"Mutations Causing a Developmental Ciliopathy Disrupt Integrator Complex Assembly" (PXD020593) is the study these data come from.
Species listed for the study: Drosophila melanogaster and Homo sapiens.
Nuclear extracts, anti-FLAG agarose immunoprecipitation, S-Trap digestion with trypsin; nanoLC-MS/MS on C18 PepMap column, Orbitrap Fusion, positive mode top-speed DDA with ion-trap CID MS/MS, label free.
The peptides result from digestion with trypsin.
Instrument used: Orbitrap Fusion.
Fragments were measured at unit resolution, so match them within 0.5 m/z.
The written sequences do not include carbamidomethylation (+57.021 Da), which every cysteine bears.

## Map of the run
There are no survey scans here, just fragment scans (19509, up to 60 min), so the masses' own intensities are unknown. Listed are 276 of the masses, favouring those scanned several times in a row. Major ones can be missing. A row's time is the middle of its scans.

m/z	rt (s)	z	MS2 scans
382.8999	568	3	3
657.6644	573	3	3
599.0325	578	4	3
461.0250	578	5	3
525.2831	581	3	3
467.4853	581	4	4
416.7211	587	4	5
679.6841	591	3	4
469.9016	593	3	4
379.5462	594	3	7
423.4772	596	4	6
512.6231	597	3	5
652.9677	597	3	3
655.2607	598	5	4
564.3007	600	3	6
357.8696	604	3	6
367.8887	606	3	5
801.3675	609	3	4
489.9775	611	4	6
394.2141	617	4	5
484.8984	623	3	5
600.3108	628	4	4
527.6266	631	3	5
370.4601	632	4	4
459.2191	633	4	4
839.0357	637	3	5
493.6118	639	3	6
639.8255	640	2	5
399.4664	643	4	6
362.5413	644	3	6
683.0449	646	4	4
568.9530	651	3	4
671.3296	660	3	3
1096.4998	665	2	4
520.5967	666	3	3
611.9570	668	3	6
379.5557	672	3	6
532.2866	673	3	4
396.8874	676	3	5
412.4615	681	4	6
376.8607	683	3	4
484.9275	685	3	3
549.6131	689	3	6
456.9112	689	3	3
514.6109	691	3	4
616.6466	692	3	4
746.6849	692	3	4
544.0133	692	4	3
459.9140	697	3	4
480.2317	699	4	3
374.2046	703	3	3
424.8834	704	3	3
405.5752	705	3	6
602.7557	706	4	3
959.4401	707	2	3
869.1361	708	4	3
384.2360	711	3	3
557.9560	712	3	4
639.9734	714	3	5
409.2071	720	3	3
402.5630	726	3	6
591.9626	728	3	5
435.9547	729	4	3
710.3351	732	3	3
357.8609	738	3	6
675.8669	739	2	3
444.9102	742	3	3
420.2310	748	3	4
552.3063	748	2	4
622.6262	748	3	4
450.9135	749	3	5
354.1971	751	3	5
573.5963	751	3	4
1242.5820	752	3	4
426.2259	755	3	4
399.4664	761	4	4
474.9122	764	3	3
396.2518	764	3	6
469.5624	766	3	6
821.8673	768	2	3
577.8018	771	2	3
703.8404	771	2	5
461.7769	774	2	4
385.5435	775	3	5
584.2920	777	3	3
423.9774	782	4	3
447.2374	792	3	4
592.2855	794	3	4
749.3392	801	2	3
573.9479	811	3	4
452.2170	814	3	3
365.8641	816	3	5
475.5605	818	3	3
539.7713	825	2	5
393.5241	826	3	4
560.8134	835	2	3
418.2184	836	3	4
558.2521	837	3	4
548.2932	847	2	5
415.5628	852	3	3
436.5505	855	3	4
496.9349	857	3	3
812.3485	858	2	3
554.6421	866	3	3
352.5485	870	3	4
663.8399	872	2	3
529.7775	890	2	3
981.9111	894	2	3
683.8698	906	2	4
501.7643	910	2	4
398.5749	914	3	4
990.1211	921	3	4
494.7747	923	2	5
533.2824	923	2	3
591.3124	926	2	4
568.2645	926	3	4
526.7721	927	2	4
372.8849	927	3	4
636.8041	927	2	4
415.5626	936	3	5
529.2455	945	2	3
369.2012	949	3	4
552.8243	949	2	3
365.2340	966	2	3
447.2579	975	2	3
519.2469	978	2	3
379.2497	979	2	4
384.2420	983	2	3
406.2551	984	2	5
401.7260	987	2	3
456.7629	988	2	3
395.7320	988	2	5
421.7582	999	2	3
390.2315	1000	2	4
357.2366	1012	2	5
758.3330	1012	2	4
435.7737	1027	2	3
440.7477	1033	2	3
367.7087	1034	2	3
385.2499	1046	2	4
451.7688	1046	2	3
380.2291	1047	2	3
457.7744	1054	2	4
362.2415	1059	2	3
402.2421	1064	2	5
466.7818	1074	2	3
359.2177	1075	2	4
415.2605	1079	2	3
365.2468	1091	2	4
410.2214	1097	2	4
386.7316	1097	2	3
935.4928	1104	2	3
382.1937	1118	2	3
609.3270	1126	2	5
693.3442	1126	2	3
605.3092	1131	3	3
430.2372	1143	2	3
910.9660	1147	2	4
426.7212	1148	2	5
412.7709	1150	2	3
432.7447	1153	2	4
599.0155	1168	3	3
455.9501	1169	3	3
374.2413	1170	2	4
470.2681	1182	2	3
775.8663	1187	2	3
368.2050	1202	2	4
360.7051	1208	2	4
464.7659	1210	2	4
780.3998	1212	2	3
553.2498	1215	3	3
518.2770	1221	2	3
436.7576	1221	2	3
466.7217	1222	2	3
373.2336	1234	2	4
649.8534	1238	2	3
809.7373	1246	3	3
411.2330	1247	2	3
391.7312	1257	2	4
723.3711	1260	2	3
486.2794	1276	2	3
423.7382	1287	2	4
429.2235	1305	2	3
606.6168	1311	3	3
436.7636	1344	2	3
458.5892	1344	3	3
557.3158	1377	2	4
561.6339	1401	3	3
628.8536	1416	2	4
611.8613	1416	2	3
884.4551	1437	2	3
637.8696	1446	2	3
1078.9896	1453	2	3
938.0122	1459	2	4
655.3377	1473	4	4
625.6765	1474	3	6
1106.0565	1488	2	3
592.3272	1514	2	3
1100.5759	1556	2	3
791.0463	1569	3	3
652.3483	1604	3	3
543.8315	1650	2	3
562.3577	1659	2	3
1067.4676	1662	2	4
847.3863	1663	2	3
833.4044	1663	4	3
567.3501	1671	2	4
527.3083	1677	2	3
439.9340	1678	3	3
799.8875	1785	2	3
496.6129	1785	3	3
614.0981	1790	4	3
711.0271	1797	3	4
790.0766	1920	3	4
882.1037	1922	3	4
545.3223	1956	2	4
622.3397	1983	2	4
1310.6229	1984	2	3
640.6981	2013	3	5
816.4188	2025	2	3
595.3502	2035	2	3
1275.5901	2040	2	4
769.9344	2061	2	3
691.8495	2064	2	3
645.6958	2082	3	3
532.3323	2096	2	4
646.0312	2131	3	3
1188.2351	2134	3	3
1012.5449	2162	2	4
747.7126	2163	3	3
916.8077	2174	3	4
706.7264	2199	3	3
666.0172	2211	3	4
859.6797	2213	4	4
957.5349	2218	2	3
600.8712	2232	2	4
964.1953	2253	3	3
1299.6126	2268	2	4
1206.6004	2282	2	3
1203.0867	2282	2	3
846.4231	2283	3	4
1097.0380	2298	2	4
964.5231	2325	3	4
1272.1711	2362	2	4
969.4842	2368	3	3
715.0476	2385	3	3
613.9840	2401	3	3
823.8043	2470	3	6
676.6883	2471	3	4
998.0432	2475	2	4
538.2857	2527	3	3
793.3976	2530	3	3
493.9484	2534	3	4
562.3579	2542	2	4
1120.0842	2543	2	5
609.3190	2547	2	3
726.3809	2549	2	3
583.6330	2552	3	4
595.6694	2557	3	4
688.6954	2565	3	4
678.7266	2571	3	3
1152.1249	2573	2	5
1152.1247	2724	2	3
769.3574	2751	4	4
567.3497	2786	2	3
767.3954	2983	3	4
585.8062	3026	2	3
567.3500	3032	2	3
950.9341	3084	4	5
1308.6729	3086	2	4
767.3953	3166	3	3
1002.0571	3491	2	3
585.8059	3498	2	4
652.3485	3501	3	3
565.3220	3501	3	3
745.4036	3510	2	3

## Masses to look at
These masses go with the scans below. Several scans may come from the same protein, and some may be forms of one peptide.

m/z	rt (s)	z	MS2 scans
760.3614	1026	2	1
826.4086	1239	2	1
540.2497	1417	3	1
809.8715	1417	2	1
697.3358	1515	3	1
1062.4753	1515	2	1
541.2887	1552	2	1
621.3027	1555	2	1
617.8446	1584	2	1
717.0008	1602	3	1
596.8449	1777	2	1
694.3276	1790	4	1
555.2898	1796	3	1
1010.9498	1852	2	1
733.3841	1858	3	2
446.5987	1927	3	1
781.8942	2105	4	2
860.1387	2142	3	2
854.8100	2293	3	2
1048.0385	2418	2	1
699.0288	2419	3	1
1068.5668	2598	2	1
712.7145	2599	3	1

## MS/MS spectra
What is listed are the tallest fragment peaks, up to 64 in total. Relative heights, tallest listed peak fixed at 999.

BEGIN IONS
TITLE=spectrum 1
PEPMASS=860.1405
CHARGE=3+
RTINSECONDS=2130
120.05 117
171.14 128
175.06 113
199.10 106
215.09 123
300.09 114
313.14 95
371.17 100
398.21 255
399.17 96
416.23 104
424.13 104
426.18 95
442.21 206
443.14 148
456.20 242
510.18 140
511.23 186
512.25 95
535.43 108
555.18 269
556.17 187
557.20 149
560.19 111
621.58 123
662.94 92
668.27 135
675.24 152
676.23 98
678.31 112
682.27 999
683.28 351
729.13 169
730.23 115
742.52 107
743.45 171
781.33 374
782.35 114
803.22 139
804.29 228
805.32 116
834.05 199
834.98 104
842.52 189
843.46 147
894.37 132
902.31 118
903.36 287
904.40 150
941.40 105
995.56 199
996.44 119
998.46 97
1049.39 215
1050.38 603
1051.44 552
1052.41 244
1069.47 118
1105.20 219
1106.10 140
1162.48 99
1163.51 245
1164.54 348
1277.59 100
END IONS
Rank 1: LHFIPSM(ox)VGPFLEVTLVPEPALR
Probability: 99%
Protein: Sponge, isoform E (spg, Q9VAS8, Drosophila melanogaster)
Fragment ions: {"682.27": "y6", "781.33": "y7", "683.28": "y6 M+1", "1164.54": "y21(2+)", "398.21": "b3", "456.20": "y4", "834.05": "b15-18(2+)", "995.56": "y9", "511.23": "b4", "894.37": "y8", "996.44": "y9 M+1", "120.05": "Imm-F", "782.35": "y7 M+1", "175.06": "y1", "678.31": "b12(2+)", "742.52": "y13(2+)", "941.40": "b8", "998.46": "b9", "399.17": "b3 M+1"}

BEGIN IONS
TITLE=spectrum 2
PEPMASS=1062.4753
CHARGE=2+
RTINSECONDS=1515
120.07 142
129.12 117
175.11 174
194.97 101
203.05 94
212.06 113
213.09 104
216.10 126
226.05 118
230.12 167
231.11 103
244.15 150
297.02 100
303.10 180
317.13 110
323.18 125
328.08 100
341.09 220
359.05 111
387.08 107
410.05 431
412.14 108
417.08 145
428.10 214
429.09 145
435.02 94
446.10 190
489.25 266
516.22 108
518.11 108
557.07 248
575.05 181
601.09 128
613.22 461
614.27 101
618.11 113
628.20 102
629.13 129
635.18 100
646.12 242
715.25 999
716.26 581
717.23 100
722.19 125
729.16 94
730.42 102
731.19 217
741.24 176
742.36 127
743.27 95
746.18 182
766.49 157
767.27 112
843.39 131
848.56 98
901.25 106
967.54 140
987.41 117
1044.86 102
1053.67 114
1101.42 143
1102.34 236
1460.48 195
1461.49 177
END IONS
Rank 1: ETQSFAPFDNSGQPEWQR
Probability: 99%
Protein: Sponge, isoform E (spg, Q9VAS8, Drosophila melanogaster)
Fragment ions: {"715.25": "y5", "716.26": "y5 M+1", "489.25": "y3", "646.12": "b6-18", "341.09": "b3-18", "428.10": "b4-18", "1460.48": "y12", "446.10": "b4", "303.10": "y2", "1461.49": "y12 M+1", "175.11": "y1", "766.49": "y13(2+)", "1101.42": "y9", "120.07": "Imm-F", "843.39": "y6", "987.41": "y8", "1053.67": "prec-18(2+)", "618.11": "y4", "359.05": "b3", "203.05": "a2"}

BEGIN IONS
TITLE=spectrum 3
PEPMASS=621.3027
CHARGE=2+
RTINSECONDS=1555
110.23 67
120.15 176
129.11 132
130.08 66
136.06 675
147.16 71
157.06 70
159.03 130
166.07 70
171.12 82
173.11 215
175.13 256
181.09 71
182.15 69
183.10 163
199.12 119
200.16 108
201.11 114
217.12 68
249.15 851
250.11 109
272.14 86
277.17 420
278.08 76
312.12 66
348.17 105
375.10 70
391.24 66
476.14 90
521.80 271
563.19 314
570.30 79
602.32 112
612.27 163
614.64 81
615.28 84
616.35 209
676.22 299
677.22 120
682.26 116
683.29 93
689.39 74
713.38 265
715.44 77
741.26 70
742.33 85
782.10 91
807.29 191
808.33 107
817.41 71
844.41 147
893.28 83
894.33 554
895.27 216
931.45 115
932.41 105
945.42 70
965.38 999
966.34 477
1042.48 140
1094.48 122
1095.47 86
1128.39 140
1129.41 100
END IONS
Rank 1: LYASMLSWDR
Probability: 99%
Protein: Sponge, isoform E (spg, Q9VAS8, Drosophila melanogaster)
Fragment ions: {"965.38": "y8", "249.15": "a2", "136.06": "Imm-Y", "894.33": "y7", "966.34": "y8 M+1", "277.17": "b2", "563.19": "y4", "676.22": "y5", "175.13": "y1", "895.27": "y7 M+1", "807.29": "y6", "612.27": "prec-18(2+)", "1128.39": "y9", "159.03": "Imm-W", "677.22": "y5 M+1", "808.33": "y6 M+1", "348.17": "b3", "1129.41": "y9 M+1", "476.14": "y3", "272.14": "y2-18", "157.06": "y1-18"}

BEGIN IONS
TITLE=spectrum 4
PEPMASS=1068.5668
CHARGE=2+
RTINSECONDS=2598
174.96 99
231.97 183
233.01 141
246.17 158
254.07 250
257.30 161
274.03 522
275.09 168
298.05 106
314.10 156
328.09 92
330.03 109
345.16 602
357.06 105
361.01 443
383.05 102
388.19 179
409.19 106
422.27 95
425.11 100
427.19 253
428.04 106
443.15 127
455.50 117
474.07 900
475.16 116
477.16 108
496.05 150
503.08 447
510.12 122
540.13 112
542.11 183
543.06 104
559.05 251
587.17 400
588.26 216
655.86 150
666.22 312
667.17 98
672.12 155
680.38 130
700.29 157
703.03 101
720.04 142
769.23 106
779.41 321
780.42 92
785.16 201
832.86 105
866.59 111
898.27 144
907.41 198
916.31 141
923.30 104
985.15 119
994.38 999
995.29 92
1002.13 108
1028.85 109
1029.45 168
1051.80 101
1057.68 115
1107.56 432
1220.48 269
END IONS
Rank 1: LCAEILSEILSQLYDLQK
Probability: 99%
Protein: Sponge, isoform E (spg, Q9VAS8, Drosophila melanogaster)
Fragment ions: {"994.38": "y8", "474.07": "b4", "345.16": "b3", "274.03": "b2", "503.08": "y4", "1107.56": "y9", "587.17": "b5", "779.41": "y6", "666.22": "y5", "1220.48": "y10", "907.41": "y7", "388.19": "y3", "275.09": "y2", "1029.45": "b9", "700.29": "b6", "898.27": "b8-18", "916.31": "b8", "475.16": "b4 M+1", "769.23": "b7-18", "667.17": "y5 M+1", "995.29": "y8 M+1", "780.42": "y6 M+1"}

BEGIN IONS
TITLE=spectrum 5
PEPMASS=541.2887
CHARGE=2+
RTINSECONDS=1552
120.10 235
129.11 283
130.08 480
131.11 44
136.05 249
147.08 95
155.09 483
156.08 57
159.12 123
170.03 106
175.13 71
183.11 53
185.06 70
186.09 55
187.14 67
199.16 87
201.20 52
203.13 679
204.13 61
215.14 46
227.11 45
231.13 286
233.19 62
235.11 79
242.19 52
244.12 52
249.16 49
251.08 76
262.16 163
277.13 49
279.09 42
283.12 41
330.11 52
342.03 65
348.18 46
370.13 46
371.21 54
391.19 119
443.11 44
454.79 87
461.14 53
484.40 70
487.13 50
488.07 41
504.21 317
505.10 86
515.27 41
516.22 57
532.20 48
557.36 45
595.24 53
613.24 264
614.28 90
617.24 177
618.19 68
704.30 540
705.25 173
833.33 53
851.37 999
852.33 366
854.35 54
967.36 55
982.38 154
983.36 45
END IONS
Rank 1: VMFSILESR
Probability: 99%
Protein: Sponge, isoform E (spg, Q9VAS8, Drosophila melanogaster)
Fragment ions: {"851.37": "y7", "203.13": "a2", "704.30": "y6", "852.33": "y7 M+1", "504.21": "y4", "231.13": "b2", "120.10": "Imm-F", "617.24": "y5", "705.25": "y6 M+1", "262.16": "y2", "982.38": "y8", "391.19": "y3", "505.10": "y4 M+1", "175.13": "y1", "618.19": "y5 M+1", "833.33": "y7-18", "487.13": "y4-17", "983.36": "y8 M+1"}

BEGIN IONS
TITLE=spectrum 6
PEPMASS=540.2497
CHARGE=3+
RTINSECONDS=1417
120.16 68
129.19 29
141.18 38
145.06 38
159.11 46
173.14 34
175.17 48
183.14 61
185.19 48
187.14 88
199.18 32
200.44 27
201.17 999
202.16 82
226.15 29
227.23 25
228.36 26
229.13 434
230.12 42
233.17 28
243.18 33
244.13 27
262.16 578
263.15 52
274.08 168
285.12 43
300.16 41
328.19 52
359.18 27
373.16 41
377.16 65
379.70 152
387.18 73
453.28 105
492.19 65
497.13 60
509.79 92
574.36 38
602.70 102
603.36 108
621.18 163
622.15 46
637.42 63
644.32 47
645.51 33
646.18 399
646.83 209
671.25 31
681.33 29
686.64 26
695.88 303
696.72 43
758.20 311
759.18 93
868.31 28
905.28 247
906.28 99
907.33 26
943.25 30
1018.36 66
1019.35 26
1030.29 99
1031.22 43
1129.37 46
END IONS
Rank 1: DLVSGELFHEDDSR
Probability: 99%
Protein: Sponge, isoform E (spg, Q9VAS8, Drosophila melanogaster)
Fragment ions: {"201.17": "a2", "262.16": "y2", "229.13": "b2", "646.18": "y11(2+)", "758.20": "y6", "695.88": "y12(2+)", "905.28": "y7", "621.18": "y5", "379.70": "y6(2+)", "453.28": "y7(2+)", "602.70": "y10(2+)", "906.28": "y7 M+1", "759.18": "y6 M+1", "509.79": "y8(2+)", "120.16": "Imm-F", "1018.36": "y8", "377.16": "y3", "492.19": "y4", "328.19": "b3", "175.17": "y1", "622.15": "y5 M+1", "300.16": "a3", "574.36": "y9(2+)", "359.18": "y3-18", "1019.35": "y8 M+1"}

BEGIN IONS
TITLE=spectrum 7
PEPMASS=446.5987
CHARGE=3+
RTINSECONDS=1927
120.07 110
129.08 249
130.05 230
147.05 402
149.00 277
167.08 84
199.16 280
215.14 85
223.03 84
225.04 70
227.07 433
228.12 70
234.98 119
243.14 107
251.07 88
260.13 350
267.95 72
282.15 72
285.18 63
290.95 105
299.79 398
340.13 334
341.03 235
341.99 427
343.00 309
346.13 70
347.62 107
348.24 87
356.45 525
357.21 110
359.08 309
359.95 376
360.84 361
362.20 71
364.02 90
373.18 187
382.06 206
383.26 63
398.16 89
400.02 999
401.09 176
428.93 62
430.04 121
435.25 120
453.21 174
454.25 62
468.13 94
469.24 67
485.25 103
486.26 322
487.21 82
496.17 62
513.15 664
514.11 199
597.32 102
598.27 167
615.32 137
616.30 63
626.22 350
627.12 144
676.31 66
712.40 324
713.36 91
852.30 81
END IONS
Rank 1: DFHLLPELIIK
Probability: 99%
Protein: Sponge, isoform E (spg, Q9VAS8, Drosophila melanogaster)
Fragment ions: {"400.02": "b3", "513.15": "b4", "356.45": "y6(2+)", "147.05": "y1", "260.13": "y2", "626.22": "b5", "712.40": "y6", "486.26": "y4", "382.06": "b3-18", "514.11": "b4 M+1", "373.18": "y3", "401.09": "b3 M+1", "598.27": "y5-17 or a5", "627.12": "b5 M+1", "615.32": "y5", "234.98": "a2", "120.07": "Imm-F", "597.32": "y5-18", "713.36": "y6 M+1", "487.21": "y4 M+1", "852.30": "b7", "362.20": "b6(2+)", "616.30": "y5 M+1", "383.26": "b3-18 M+1", "496.17": "b4-17"}

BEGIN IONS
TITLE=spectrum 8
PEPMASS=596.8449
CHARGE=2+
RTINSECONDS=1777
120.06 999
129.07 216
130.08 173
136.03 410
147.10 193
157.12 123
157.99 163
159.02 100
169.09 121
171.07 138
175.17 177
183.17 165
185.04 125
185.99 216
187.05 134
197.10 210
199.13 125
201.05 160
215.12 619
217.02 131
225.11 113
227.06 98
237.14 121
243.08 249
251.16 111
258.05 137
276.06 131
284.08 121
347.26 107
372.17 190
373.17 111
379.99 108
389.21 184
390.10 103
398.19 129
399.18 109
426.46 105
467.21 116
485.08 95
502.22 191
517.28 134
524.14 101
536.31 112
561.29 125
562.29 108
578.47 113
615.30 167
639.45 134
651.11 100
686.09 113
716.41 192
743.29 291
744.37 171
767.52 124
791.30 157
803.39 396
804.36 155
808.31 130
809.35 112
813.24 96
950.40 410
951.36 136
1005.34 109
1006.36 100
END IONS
Rank 1: ELFSTILLEK
Probability: 99%
Protein: Sponge, isoform E (spg, Q9VAS8, Drosophila melanogaster)
Fragment ions: {"120.06": "Imm-F", "215.12": "a2", "950.40": "y8", "803.39": "y7", "243.08": "b2", "147.10": "y1", "716.41": "y6", "502.22": "y4", "372.17": "y3-17 or b3-18", "389.21": "y3", "615.30": "y5", "258.05": "y2-18", "951.36": "y8 M+1", "276.06": "y2", "225.11": "b2-18", "390.10": "b3"}

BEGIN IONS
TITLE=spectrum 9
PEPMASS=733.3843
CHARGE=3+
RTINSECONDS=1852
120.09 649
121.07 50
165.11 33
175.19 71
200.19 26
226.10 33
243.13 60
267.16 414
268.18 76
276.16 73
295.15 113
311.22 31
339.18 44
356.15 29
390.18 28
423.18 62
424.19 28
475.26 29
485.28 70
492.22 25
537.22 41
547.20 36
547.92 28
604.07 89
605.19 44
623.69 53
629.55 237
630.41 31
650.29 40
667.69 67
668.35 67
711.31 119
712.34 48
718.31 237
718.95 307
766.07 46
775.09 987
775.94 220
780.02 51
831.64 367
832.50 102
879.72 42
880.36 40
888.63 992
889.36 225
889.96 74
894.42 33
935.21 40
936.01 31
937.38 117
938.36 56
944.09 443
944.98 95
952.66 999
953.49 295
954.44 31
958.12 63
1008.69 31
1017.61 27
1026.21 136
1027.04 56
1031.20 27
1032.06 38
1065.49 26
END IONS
Rank 1: FFQNILTQLRPEPEYFR
Probability: 99%
Protein: Sponge, isoform E (spg, Q9VAS8, Drosophila melanogaster)
Fragment ions: {"952.66": "y15(2+)", "888.63": "y14(2+)", "775.09": "y12(2+)", "120.09": "Imm-F", "267.16": "a2", "831.64": "y13(2+)", "718.31": "y11(2+)", "629.55": "y15-18(3+)", "1026.21": "y16(2+)", "711.31": "y5", "937.38": "y7", "295.15": "b2", "604.07": "y9(2+)", "175.19": "y1", "485.28": "y3", "423.18": "b3", "243.13": "y3(2+)", "938.36": "y7 M+1", "712.34": "y5 M+1", "537.22": "b4", "650.29": "b5", "547.20": "y8(2+)", "356.15": "y5(2+)"}

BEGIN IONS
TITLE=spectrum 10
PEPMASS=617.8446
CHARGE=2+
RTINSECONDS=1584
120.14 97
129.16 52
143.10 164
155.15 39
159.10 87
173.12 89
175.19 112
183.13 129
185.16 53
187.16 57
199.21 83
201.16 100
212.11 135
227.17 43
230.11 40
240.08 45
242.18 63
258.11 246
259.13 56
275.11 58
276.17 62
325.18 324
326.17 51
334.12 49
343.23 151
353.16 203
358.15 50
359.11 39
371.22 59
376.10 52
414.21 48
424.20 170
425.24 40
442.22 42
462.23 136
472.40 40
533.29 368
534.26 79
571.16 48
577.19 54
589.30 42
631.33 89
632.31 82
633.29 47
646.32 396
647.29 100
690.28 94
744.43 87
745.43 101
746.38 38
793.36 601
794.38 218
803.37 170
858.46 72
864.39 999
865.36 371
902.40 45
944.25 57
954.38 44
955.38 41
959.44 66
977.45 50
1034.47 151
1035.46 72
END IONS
Rank 1: EAGIAFIASVTR
Probability: 99%
Protein: Sponge, isoform E (spg, Q9VAS8, Drosophila melanogaster)
Fragment ions: {"864.39": "y8", "793.36": "y7", "646.32": "y6", "865.36": "y8 M+1", "533.29": "y5", "258.11": "b3", "794.38": "y7 M+1", "353.16": "b4-18", "424.20": "b5-18", "1034.47": "y10", "343.23": "a4", "462.23": "y4", "183.13": "b2-18", "175.19": "y1", "745.43": "a8", "647.29": "y6 M+1", "201.16": "b2", "120.14": "Imm-F", "173.12": "a2", "534.26": "y5 M+1", "1035.46": "y10 M+1", "276.17": "y2", "371.22": "b4", "358.15": "y3-17", "977.45": "y9", "414.21": "a5", "571.16": "b6-18", "240.08": "b3-18", "442.22": "b5", "589.30": "b6", "230.11": "a3", "425.24": "b5-18 M+1"}

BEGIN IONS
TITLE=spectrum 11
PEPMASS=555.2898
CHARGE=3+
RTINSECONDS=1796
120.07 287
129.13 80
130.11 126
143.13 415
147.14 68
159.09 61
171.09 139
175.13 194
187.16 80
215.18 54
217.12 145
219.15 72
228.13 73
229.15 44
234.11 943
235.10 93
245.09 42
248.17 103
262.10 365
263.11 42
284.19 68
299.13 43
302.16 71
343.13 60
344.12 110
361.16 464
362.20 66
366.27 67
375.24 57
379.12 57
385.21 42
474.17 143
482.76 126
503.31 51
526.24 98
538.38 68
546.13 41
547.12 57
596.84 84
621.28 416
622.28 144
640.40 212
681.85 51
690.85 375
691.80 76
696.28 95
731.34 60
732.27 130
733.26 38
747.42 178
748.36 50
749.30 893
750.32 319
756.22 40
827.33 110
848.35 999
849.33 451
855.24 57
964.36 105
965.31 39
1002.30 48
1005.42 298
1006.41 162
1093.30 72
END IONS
Rank 1: GLITSVEHMAVFMTK
Probability: 99%
Protein: Sponge, isoform E (spg, Q9VAS8, Drosophila melanogaster)
Fragment ions: {"361.16": "y3-18", "143.13": "a2", "690.85": "y12(2+)", "120.07": "Imm-F", "640.40": "y11(2+)", "747.42": "y13(2+)", "171.09": "b2", "482.76": "y8(2+)", "130.11": "y1-17", "827.33": "y7", "964.36": "y8", "248.17": "y2", "526.24": "y4", "696.28": "y6", "596.84": "y10(2+)", "129.13": "y1-18", "147.14": "y1", "284.19": "b3", "538.38": "y9-18(2+)", "379.12": "y3", "681.85": "y12-18(2+)", "385.21": "b4", "965.31": "y8 M+1"}

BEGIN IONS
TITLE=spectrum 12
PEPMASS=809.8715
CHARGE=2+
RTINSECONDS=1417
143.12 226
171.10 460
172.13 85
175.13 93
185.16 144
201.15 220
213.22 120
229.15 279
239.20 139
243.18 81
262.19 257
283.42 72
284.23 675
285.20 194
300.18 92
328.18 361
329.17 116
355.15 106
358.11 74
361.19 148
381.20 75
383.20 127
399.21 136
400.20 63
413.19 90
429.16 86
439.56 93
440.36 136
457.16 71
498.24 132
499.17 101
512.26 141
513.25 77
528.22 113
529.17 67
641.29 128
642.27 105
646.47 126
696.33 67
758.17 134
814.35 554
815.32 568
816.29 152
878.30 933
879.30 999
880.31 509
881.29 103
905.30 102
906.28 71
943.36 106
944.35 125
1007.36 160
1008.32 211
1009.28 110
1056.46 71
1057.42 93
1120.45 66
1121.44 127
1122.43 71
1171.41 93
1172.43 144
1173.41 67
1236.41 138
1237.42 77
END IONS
Same neutral mass as scan 6, in a different charge state and at about the same time. The peaks in common include scan 6's b2, b3, y1, y2, y6, y7 and y11(2+).
Rank 1: DLVSGELFHEDDSR
Probability: 90%
Protein: Sponge, isoform E (spg, Q9VAS8, Drosophila melanogaster)
Fragment ions: {"328.18": "b3", "229.15": "b2", "262.19": "y2", "201.15": "a2", "758.17": "y6", "646.47": "y11(2+)", "905.30": "y7", "175.13": "y1", "300.18": "a3", "906.28": "y7 M+1", "696.33": "b7-18"}

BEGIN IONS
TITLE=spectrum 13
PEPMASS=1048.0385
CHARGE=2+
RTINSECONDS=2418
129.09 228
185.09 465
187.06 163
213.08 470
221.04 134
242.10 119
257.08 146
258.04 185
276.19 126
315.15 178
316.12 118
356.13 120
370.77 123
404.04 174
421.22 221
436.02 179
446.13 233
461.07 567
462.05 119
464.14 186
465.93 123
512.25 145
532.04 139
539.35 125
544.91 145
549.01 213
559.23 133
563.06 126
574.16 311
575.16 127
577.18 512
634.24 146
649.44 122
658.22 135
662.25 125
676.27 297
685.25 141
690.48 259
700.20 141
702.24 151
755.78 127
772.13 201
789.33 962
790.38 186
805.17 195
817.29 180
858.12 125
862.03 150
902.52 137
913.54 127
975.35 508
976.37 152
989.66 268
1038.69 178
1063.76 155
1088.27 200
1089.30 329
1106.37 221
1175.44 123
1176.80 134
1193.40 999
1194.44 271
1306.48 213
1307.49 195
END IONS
Rank 1: VLMGFQILSMWSQLGEQK
Probability: 99%
Protein: Sponge, isoform E (spg, Q9VAS8, Drosophila melanogaster)
Fragment ions: {"1193.40": "y10", "789.33": "b7 or y7", "461.07": "y4", "975.35": "y8", "213.08": "b2", "185.09": "a2", "574.16": "y5", "676.27": "b6", "1194.44": "y10 M+1", "1106.37": "y9", "1306.48": "y11 or b11", "258.04": "y2-17", "404.04": "y3", "976.37": "y8 M+1", "702.24": "y6", "257.08": "y2-18", "685.25": "y6-17", "902.52": "b8", "658.22": "b6-18", "575.16": "y5 M+1", "1175.44": "y10-18", "462.05": "y4 M+1"}

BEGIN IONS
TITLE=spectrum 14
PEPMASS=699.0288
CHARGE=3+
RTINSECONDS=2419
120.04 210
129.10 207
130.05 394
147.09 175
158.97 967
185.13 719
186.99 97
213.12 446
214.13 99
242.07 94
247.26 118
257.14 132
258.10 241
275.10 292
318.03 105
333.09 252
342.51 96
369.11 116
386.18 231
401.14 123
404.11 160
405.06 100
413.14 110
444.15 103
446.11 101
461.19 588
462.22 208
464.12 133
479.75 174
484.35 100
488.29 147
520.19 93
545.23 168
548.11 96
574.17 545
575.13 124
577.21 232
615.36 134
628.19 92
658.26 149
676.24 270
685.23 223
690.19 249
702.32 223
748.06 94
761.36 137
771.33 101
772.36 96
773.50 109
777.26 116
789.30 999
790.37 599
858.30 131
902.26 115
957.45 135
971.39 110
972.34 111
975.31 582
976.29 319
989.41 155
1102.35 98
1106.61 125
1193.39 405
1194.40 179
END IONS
Same neutral mass as scan 13, at another charge and at about the same time. Recurring here: scan 13's b6, y3, y4, y5, y6, y8, y9 and y10.
Rank 1: VLMGFQILSMWSQLGEQK
Probability: 99%
Protein: Sponge, isoform E (spg, Q9VAS8, Drosophila melanogaster)
Fragment ions: {"789.30": "y7 or b7", "158.97": "Imm-W", "185.13": "a2", "461.19": "y4", "975.31": "y8", "574.17": "y5", "213.12": "b2", "1193.39": "y10", "976.29": "y8 M+1", "275.10": "y2", "676.24": "b6", "702.32": "y6", "685.23": "y6-17", "120.04": "Imm-F", "462.22": "y4 M+1", "1194.40": "y10 M+1", "147.09": "y1", "404.11": "y3", "989.41": "b9", "658.26": "b6-18", "488.29": "y8(2+)", "761.36": "b13(2+) or a7", "957.45": "y8-18", "257.14": "y2-18", "1106.61": "y9", "575.13": "y5 M+1", "401.14": "b4", "444.15": "y4-17", "771.33": "b7-18 or y7-18", "548.11": "b5", "520.19": "a5"}

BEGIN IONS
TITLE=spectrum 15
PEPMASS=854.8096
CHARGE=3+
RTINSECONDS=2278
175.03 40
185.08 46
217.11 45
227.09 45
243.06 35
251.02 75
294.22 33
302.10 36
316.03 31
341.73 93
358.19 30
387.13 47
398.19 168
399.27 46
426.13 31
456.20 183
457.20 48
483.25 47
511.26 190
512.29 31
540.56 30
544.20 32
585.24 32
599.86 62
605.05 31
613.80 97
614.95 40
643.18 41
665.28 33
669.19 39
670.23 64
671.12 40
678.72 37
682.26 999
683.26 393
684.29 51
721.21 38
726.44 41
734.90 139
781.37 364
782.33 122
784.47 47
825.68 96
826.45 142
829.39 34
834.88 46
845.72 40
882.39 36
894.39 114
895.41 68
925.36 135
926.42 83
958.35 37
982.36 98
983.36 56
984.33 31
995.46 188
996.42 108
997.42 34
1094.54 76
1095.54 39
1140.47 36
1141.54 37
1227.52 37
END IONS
Relative to scan 1, the neutral mass is about 15.99 Da lighter. The peaks in common include that scan's b3, b4, y1, y4, y6, y7, y8 and y9. Moved by the same mass, divided by the ion's charge: scan 1's b8 to 925.36, b9 to 982.36, b12(2+) to 670.23.
Rank 1: LHFIPSMVGPFLEVTLVPEPALR
Probability: 99%
Protein: Sponge, isoform E (spg, Q9VAS8, Drosophila melanogaster)
Fragment ions: {"682.26": "y6", "683.26": "y6 M+1", "781.37": "y7", "511.26": "b4", "995.46": "y9", "456.20": "y4", "398.19": "b3", "734.90": "b13(2+)", "925.36": "b8", "782.33": "y7 M+1", "894.39": "y8", "996.42": "y9 M+1", "982.36": "b9", "613.80": "b11(2+)", "825.68": "b15-18(2+)", "341.73": "y6(2+)", "926.42": "b8 M+1", "1094.54": "y10", "251.02": "b2", "895.41": "y8 M+1", "670.23": "b12(2+)", "983.36": "b9 M+1", "457.20": "y4 M+1", "784.47": "b14(2+)", "399.27": "b3 M+1", "834.88": "b15(2+)", "175.03": "y1", "1095.54": "y10 M+1", "882.39": "b16-18(2+)", "665.28": "y6-17", "585.24": "y5", "512.29": "b4 M+1"}

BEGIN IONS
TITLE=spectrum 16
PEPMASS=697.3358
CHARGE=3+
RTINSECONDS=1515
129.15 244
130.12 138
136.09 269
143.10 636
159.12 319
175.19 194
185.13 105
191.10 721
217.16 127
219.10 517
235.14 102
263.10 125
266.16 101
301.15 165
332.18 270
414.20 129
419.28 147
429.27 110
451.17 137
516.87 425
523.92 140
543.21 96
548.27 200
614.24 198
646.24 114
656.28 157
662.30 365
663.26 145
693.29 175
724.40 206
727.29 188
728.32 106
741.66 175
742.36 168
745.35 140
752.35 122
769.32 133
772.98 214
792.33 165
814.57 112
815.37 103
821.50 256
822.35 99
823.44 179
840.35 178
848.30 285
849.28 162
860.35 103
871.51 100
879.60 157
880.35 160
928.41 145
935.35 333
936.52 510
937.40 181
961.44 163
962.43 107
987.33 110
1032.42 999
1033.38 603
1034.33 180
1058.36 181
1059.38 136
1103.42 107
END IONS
Rank 1: SMILYHQNAPSWNEMLR
Probability: 99%
Protein: Sponge, isoform E (spg, Q9VAS8, Drosophila melanogaster)
Fragment ions: {"1032.42": "y8", "191.10": "a2", "1033.38": "y8 M+1", "219.10": "b2", "936.52": "y15(2+)", "516.87": "y8(2+)", "662.30": "y5", "935.35": "y7", "159.12": "Imm-W", "848.30": "y6", "332.18": "b3", "136.09": "Imm-Y", "548.27": "y4", "175.19": "y1", "727.29": "b6-18", "1058.36": "b9", "823.44": "y13(2+)", "849.28": "y6 M+1", "880.35": "y14(2+)", "419.28": "y3", "663.26": "y5 M+1", "745.35": "b6", "1059.38": "b9 M+1", "987.33": "b8", "1103.42": "y9", "728.32": "b6-18 M+1"}

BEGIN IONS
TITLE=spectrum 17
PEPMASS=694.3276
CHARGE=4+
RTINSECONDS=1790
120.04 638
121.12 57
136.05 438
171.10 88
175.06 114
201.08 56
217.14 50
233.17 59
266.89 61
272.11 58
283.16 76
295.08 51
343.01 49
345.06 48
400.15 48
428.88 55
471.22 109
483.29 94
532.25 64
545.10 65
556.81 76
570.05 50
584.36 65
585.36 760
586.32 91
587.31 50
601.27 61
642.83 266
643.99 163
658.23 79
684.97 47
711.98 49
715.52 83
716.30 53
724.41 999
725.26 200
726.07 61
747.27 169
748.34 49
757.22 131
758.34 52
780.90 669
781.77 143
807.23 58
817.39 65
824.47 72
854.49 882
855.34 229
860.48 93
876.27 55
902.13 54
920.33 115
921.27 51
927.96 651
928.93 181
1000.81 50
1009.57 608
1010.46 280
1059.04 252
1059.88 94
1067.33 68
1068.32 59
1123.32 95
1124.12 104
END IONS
Rank 1: IGGDDAEVYFFLYDGSHMRPLSER
Probability: 99%
Protein: Sponge, isoform E (spg, Q9VAS8, Drosophila melanogaster)
Fragment ions: {"724.41": "y12(2+)", "854.49": "y14(2+)", "585.36": "y10(2+)", "780.90": "y13(2+)", "927.96": "y15(2+)", "120.04": "Imm-F", "1009.57": "y16(2+) or b18(2+)", "136.05": "Imm-Y", "642.83": "y11(2+)", "1059.04": "y17(2+)", "757.22": "b8 or y6", "920.33": "b9", "175.06": "y1", "1123.32": "y18(2+)", "483.29": "y12(3+)", "171.10": "b2", "715.52": "y12-18(2+)", "658.23": "b7", "556.81": "y9(2+)", "1067.33": "b10", "601.27": "y5", "1068.32": "b10 M+1", "921.27": "b9 M+1", "343.01": "b4"}

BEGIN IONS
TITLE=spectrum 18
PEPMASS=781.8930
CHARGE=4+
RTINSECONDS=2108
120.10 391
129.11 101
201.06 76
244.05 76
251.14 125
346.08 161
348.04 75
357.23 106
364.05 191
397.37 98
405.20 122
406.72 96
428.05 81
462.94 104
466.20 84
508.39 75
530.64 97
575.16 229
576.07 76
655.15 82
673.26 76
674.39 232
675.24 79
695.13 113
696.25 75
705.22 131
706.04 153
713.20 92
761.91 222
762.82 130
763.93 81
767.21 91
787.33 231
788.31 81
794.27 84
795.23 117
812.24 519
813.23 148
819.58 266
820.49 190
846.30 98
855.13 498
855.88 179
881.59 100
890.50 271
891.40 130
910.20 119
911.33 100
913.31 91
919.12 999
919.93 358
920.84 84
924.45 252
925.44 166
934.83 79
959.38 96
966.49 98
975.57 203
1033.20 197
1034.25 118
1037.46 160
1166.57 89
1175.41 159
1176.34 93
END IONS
Rank 1: LHSNCTVFTDLGAADLNEELHLVAVVMR
Probability: 99%
Protein: Sponge, isoform E (spg, Q9VAS8, Drosophila melanogaster)
Fragment ions: {"919.12": "y17(2+)", "812.24": "b7", "855.13": "y15(2+)", "120.10": "Imm-F", "890.50": "y16(2+)", "819.58": "y14(2+)", "924.45": "y8", "674.39": "y6", "787.33": "y7", "575.16": "y5", "761.91": "y13(2+)", "975.57": "y18(2+)", "1033.20": "y19(2+)", "925.44": "y8 M+1", "1037.46": "y9", "1175.41": "b10", "813.23": "b7 M+1", "705.22": "y12(2+)", "251.14": "b2", "405.20": "y3", "795.23": "b7-17", "695.13": "b6-18", "357.23": "b6(2+)", "530.64": "b9(2+)", "406.72": "b7(2+)", "959.38": "b8", "1176.34": "b10 M+1", "713.20": "b6", "1166.57": "y10", "794.27": "b7-18", "788.31": "y7 M+1", "675.24": "y6 M+1", "673.26": "b12(2+)", "576.07": "y5 M+1", "348.04": "b6-18(2+)"}

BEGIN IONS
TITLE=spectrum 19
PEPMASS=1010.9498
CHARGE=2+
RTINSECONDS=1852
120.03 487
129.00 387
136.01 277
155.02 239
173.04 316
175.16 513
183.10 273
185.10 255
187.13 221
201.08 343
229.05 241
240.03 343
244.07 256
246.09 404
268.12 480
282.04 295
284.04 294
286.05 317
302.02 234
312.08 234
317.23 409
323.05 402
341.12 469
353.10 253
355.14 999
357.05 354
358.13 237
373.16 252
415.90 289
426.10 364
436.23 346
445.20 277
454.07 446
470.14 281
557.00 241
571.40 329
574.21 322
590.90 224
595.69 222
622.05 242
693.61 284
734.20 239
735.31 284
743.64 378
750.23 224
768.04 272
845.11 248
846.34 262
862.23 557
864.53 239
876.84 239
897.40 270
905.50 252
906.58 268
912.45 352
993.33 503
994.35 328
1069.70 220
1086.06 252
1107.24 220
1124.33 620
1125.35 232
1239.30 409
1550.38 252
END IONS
Rank 1: ATLSVFYDMMQCEQAAR
Probability: 99%
Protein: Sponge, isoform E (spg, Q9VAS8, Drosophila melanogaster)
Fragment ions: {"355.14": "b4-18", "1124.33": "y9", "862.23": "y7", "175.16": "y1", "993.33": "y8", "120.03": "Imm-F", "268.12": "b3-18", "1239.30": "y10", "317.23": "y3", "246.09": "y2", "994.35": "y8 M+1", "574.21": "y5", "286.05": "b3", "173.04": "b2", "136.01": "Imm-Y", "445.20": "y4", "897.40": "b8", "373.16": "b4", "229.05": "y2-17", "155.02": "b2-18", "734.20": "y6", "1125.35": "y9 M+1"}

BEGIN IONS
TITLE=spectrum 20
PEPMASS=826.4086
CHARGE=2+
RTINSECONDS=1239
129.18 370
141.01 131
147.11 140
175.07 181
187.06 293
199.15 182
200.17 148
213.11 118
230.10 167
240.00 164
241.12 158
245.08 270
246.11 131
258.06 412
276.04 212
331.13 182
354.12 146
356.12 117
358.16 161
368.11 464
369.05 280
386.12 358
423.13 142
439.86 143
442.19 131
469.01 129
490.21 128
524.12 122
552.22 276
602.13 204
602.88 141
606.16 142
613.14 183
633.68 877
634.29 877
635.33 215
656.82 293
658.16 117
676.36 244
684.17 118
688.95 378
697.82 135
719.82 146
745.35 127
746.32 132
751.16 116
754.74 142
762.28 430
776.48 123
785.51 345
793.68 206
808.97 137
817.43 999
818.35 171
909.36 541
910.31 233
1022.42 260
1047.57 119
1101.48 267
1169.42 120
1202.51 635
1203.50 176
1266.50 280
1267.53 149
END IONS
Rank 1: QEQPM(ox)LFQGSTITR
Probability: 99%
Protein: Sponge, isoform E (spg, Q9VAS8, Drosophila melanogaster)
Fragment ions: {"817.43": "prec-18(2+)", "634.29": "y6", "633.68": "y11(2+)", "909.36": "y8", "368.11": "b3-18", "762.28": "y7", "258.06": "b2", "386.12": "b3", "1266.50": "y11", "1022.42": "y9", "910.31": "y8 M+1", "635.33": "y6 M+1", "276.04": "y2", "602.13": "a5", "613.14": "b5-17", "175.07": "y1", "230.10": "a2", "240.00": "b2-18", "358.16": "a3", "1267.53": "y11 M+1", "697.82": "y12(2+)", "490.21": "y4", "1169.42": "y10"}

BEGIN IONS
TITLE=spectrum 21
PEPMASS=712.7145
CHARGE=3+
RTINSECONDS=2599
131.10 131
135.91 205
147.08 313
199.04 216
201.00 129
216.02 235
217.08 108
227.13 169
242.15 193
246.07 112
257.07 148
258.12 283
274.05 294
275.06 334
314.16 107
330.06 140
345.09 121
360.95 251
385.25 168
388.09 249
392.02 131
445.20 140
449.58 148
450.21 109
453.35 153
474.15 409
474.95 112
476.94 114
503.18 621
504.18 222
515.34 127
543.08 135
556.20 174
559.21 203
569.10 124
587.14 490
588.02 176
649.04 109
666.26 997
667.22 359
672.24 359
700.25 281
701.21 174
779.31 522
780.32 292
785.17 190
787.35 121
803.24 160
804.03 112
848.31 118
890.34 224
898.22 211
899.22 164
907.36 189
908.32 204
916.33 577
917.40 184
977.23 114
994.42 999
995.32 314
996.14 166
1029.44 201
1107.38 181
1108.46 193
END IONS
Same neutral mass as scan 4, at another charge and at about the same time. Recurring here: that scan's y2, y3, y4, y5, y6, y7, y8 and y9.
Rank 1: LCAEILSEILSQLYDLQK
Probability: 99%
Protein: Sponge, isoform E (spg, Q9VAS8, Drosophila melanogaster)
Fragment ions: {"994.42": "y8", "666.26": "y5", "503.18": "y4", "916.33": "b8", "779.31": "y6", "587.14": "b5", "474.15": "b4", "667.22": "y5 M+1", "672.24": "a6", "275.06": "y2", "995.32": "y8 M+1", "147.08": "y1", "274.05": "b2", "780.32": "y6 M+1", "700.25": "b6", "388.09": "y3", "890.34": "y7-17", "504.18": "y4 M+1", "135.91": "Imm-Y", "559.21": "a5", "1029.44": "b9", "907.36": "y7", "917.40": "b8 M+1", "1107.38": "y9", "588.02": "b5 M+1", "257.07": "y2-18", "515.34": "b9(2+)", "345.09": "b3", "787.35": "b7", "474.95": "b4 M+1", "246.07": "a2"}

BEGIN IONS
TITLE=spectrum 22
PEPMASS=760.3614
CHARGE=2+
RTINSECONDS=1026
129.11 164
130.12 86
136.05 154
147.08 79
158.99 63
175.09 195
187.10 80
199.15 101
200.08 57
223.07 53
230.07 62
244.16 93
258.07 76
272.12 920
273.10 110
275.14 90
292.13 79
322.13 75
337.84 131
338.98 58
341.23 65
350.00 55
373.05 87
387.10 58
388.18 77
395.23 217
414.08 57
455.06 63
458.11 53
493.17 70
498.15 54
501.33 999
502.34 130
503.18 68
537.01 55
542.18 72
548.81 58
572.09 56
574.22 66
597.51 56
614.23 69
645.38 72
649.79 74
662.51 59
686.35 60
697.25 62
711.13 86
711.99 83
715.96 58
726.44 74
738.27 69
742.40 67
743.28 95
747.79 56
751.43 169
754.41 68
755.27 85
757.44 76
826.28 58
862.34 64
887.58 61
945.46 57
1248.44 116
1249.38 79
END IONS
Rank 1: YWDELSPNKDPR
Probability: 45%
Protein: Sponge, isoform E (spg, Q9VAS8, Drosophila melanogaster), if the peptide is right
Fragment ions: {"272.12": "y2", "175.09": "y1", "751.43": "prec-18(2+)", "1248.44": "b10", "1249.38": "b10 M+1", "322.13": "a2", "726.44": "y6", "158.99": "Imm-W", "387.10": "y3", "350.00": "b2", "498.15": "y4-17"}

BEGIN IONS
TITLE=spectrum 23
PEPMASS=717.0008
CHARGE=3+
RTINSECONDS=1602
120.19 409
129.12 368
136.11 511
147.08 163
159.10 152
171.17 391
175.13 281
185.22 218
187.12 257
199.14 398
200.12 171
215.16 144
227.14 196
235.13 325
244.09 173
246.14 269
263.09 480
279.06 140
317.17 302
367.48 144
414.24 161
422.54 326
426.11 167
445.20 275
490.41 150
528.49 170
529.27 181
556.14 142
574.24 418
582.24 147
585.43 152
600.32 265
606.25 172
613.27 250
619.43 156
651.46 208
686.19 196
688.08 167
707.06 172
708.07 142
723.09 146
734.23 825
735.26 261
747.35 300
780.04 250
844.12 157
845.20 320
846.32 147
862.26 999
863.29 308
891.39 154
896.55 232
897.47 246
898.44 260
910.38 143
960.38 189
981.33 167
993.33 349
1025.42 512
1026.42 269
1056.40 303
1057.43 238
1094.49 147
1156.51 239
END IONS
Compared with scan 19, the neutral mass is about 128.10 Da heavier. Shared peaks include that scan's y1, y2, y3, y4, y5, y6, y7 and y8. Moved by the same mass: that scan's b3 to 414.24 (b4 here), b8 to 1025.42 (b9 here).
Rank 1: KATLSVFYDMMQCEQAAR
Probability: 99%
Protein: Sponge, isoform E (spg, Q9VAS8, Drosophila melanogaster)
Fragment ions: {"862.26": "y7", "734.23": "y6", "1025.42": "b9", "136.11": "Imm-Y", "574.24": "y5", "120.19": "Imm-F", "993.33": "y8", "863.29": "y7 M+1", "317.17": "y3", "747.35": "b7", "175.13": "y1", "445.20": "y4", "246.14": "y2", "1026.42": "b9 M+1", "600.32": "b6", "735.26": "y6 M+1", "1156.51": "b10", "414.24": "b4", "159.10": "y3(2+)", "582.24": "b6-18", "910.38": "b8"}

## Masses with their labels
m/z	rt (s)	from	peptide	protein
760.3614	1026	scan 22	YWDELSPNKDPR (only a guess)	spg, if the peptide is right
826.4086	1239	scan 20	QEQPM(ox)LFQGSTITR	spg
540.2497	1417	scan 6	DLVSGELFHEDDSR	spg
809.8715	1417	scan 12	DLVSGELFHEDDSR	spg
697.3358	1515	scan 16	SMILYHQNAPSWNEMLR	spg
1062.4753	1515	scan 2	ETQSFAPFDNSGQPEWQR	spg
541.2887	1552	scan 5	VMFSILESR	spg
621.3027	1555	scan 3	LYASMLSWDR	spg
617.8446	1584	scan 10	EAGIAFIASVTR	spg
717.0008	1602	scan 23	KATLSVFYDMMQCEQAAR	spg
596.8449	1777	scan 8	ELFSTILLEK	spg
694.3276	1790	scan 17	IGGDDAEVYFFLYDGSHMRPLSER	spg
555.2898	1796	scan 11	GLITSVEHMAVFMTK	spg
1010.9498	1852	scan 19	ATLSVFYDMMQCEQAAR	spg
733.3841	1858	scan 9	FFQNILTQLRPEPEYFR	spg
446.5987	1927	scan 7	DFHLLPELIIK	spg
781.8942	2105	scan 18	LHSNCTVFTDLGAADLNEELHLVAVVMR	spg
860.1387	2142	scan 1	LHFIPSM(ox)VGPFLEVTLVPEPALR	spg
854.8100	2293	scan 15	LHFIPSMVGPFLEVTLVPEPALR	spg
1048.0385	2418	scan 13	VLMGFQILSMWSQLGEQK	spg
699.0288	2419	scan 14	VLMGFQILSMWSQLGEQK	spg
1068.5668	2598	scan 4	LCAEILSEILSQLYDLQK	spg
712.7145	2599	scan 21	LCAEILSEILSQLYDLQK	spg

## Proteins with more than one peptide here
- Scans 1, 2, 3, 4, 5, 6, 7, 8, 9, 10, 11, 12, 13, 14, 15, 16, 17, 18, 19, 20, 21 and 23: 18 peptides of Sponge, isoform E (spg, Q9VAS8, Drosophila melanogaster). These scans cover residues 105-113, 211-234, 251-278, 344-354, 388-401, 470-486, 696-710, 829-842, 865-882, 1058-1116, 1145-1154, 1164-1175, 1243-1270 and 1322-1338 of its 2187 residues. Scan 22 may belong here too.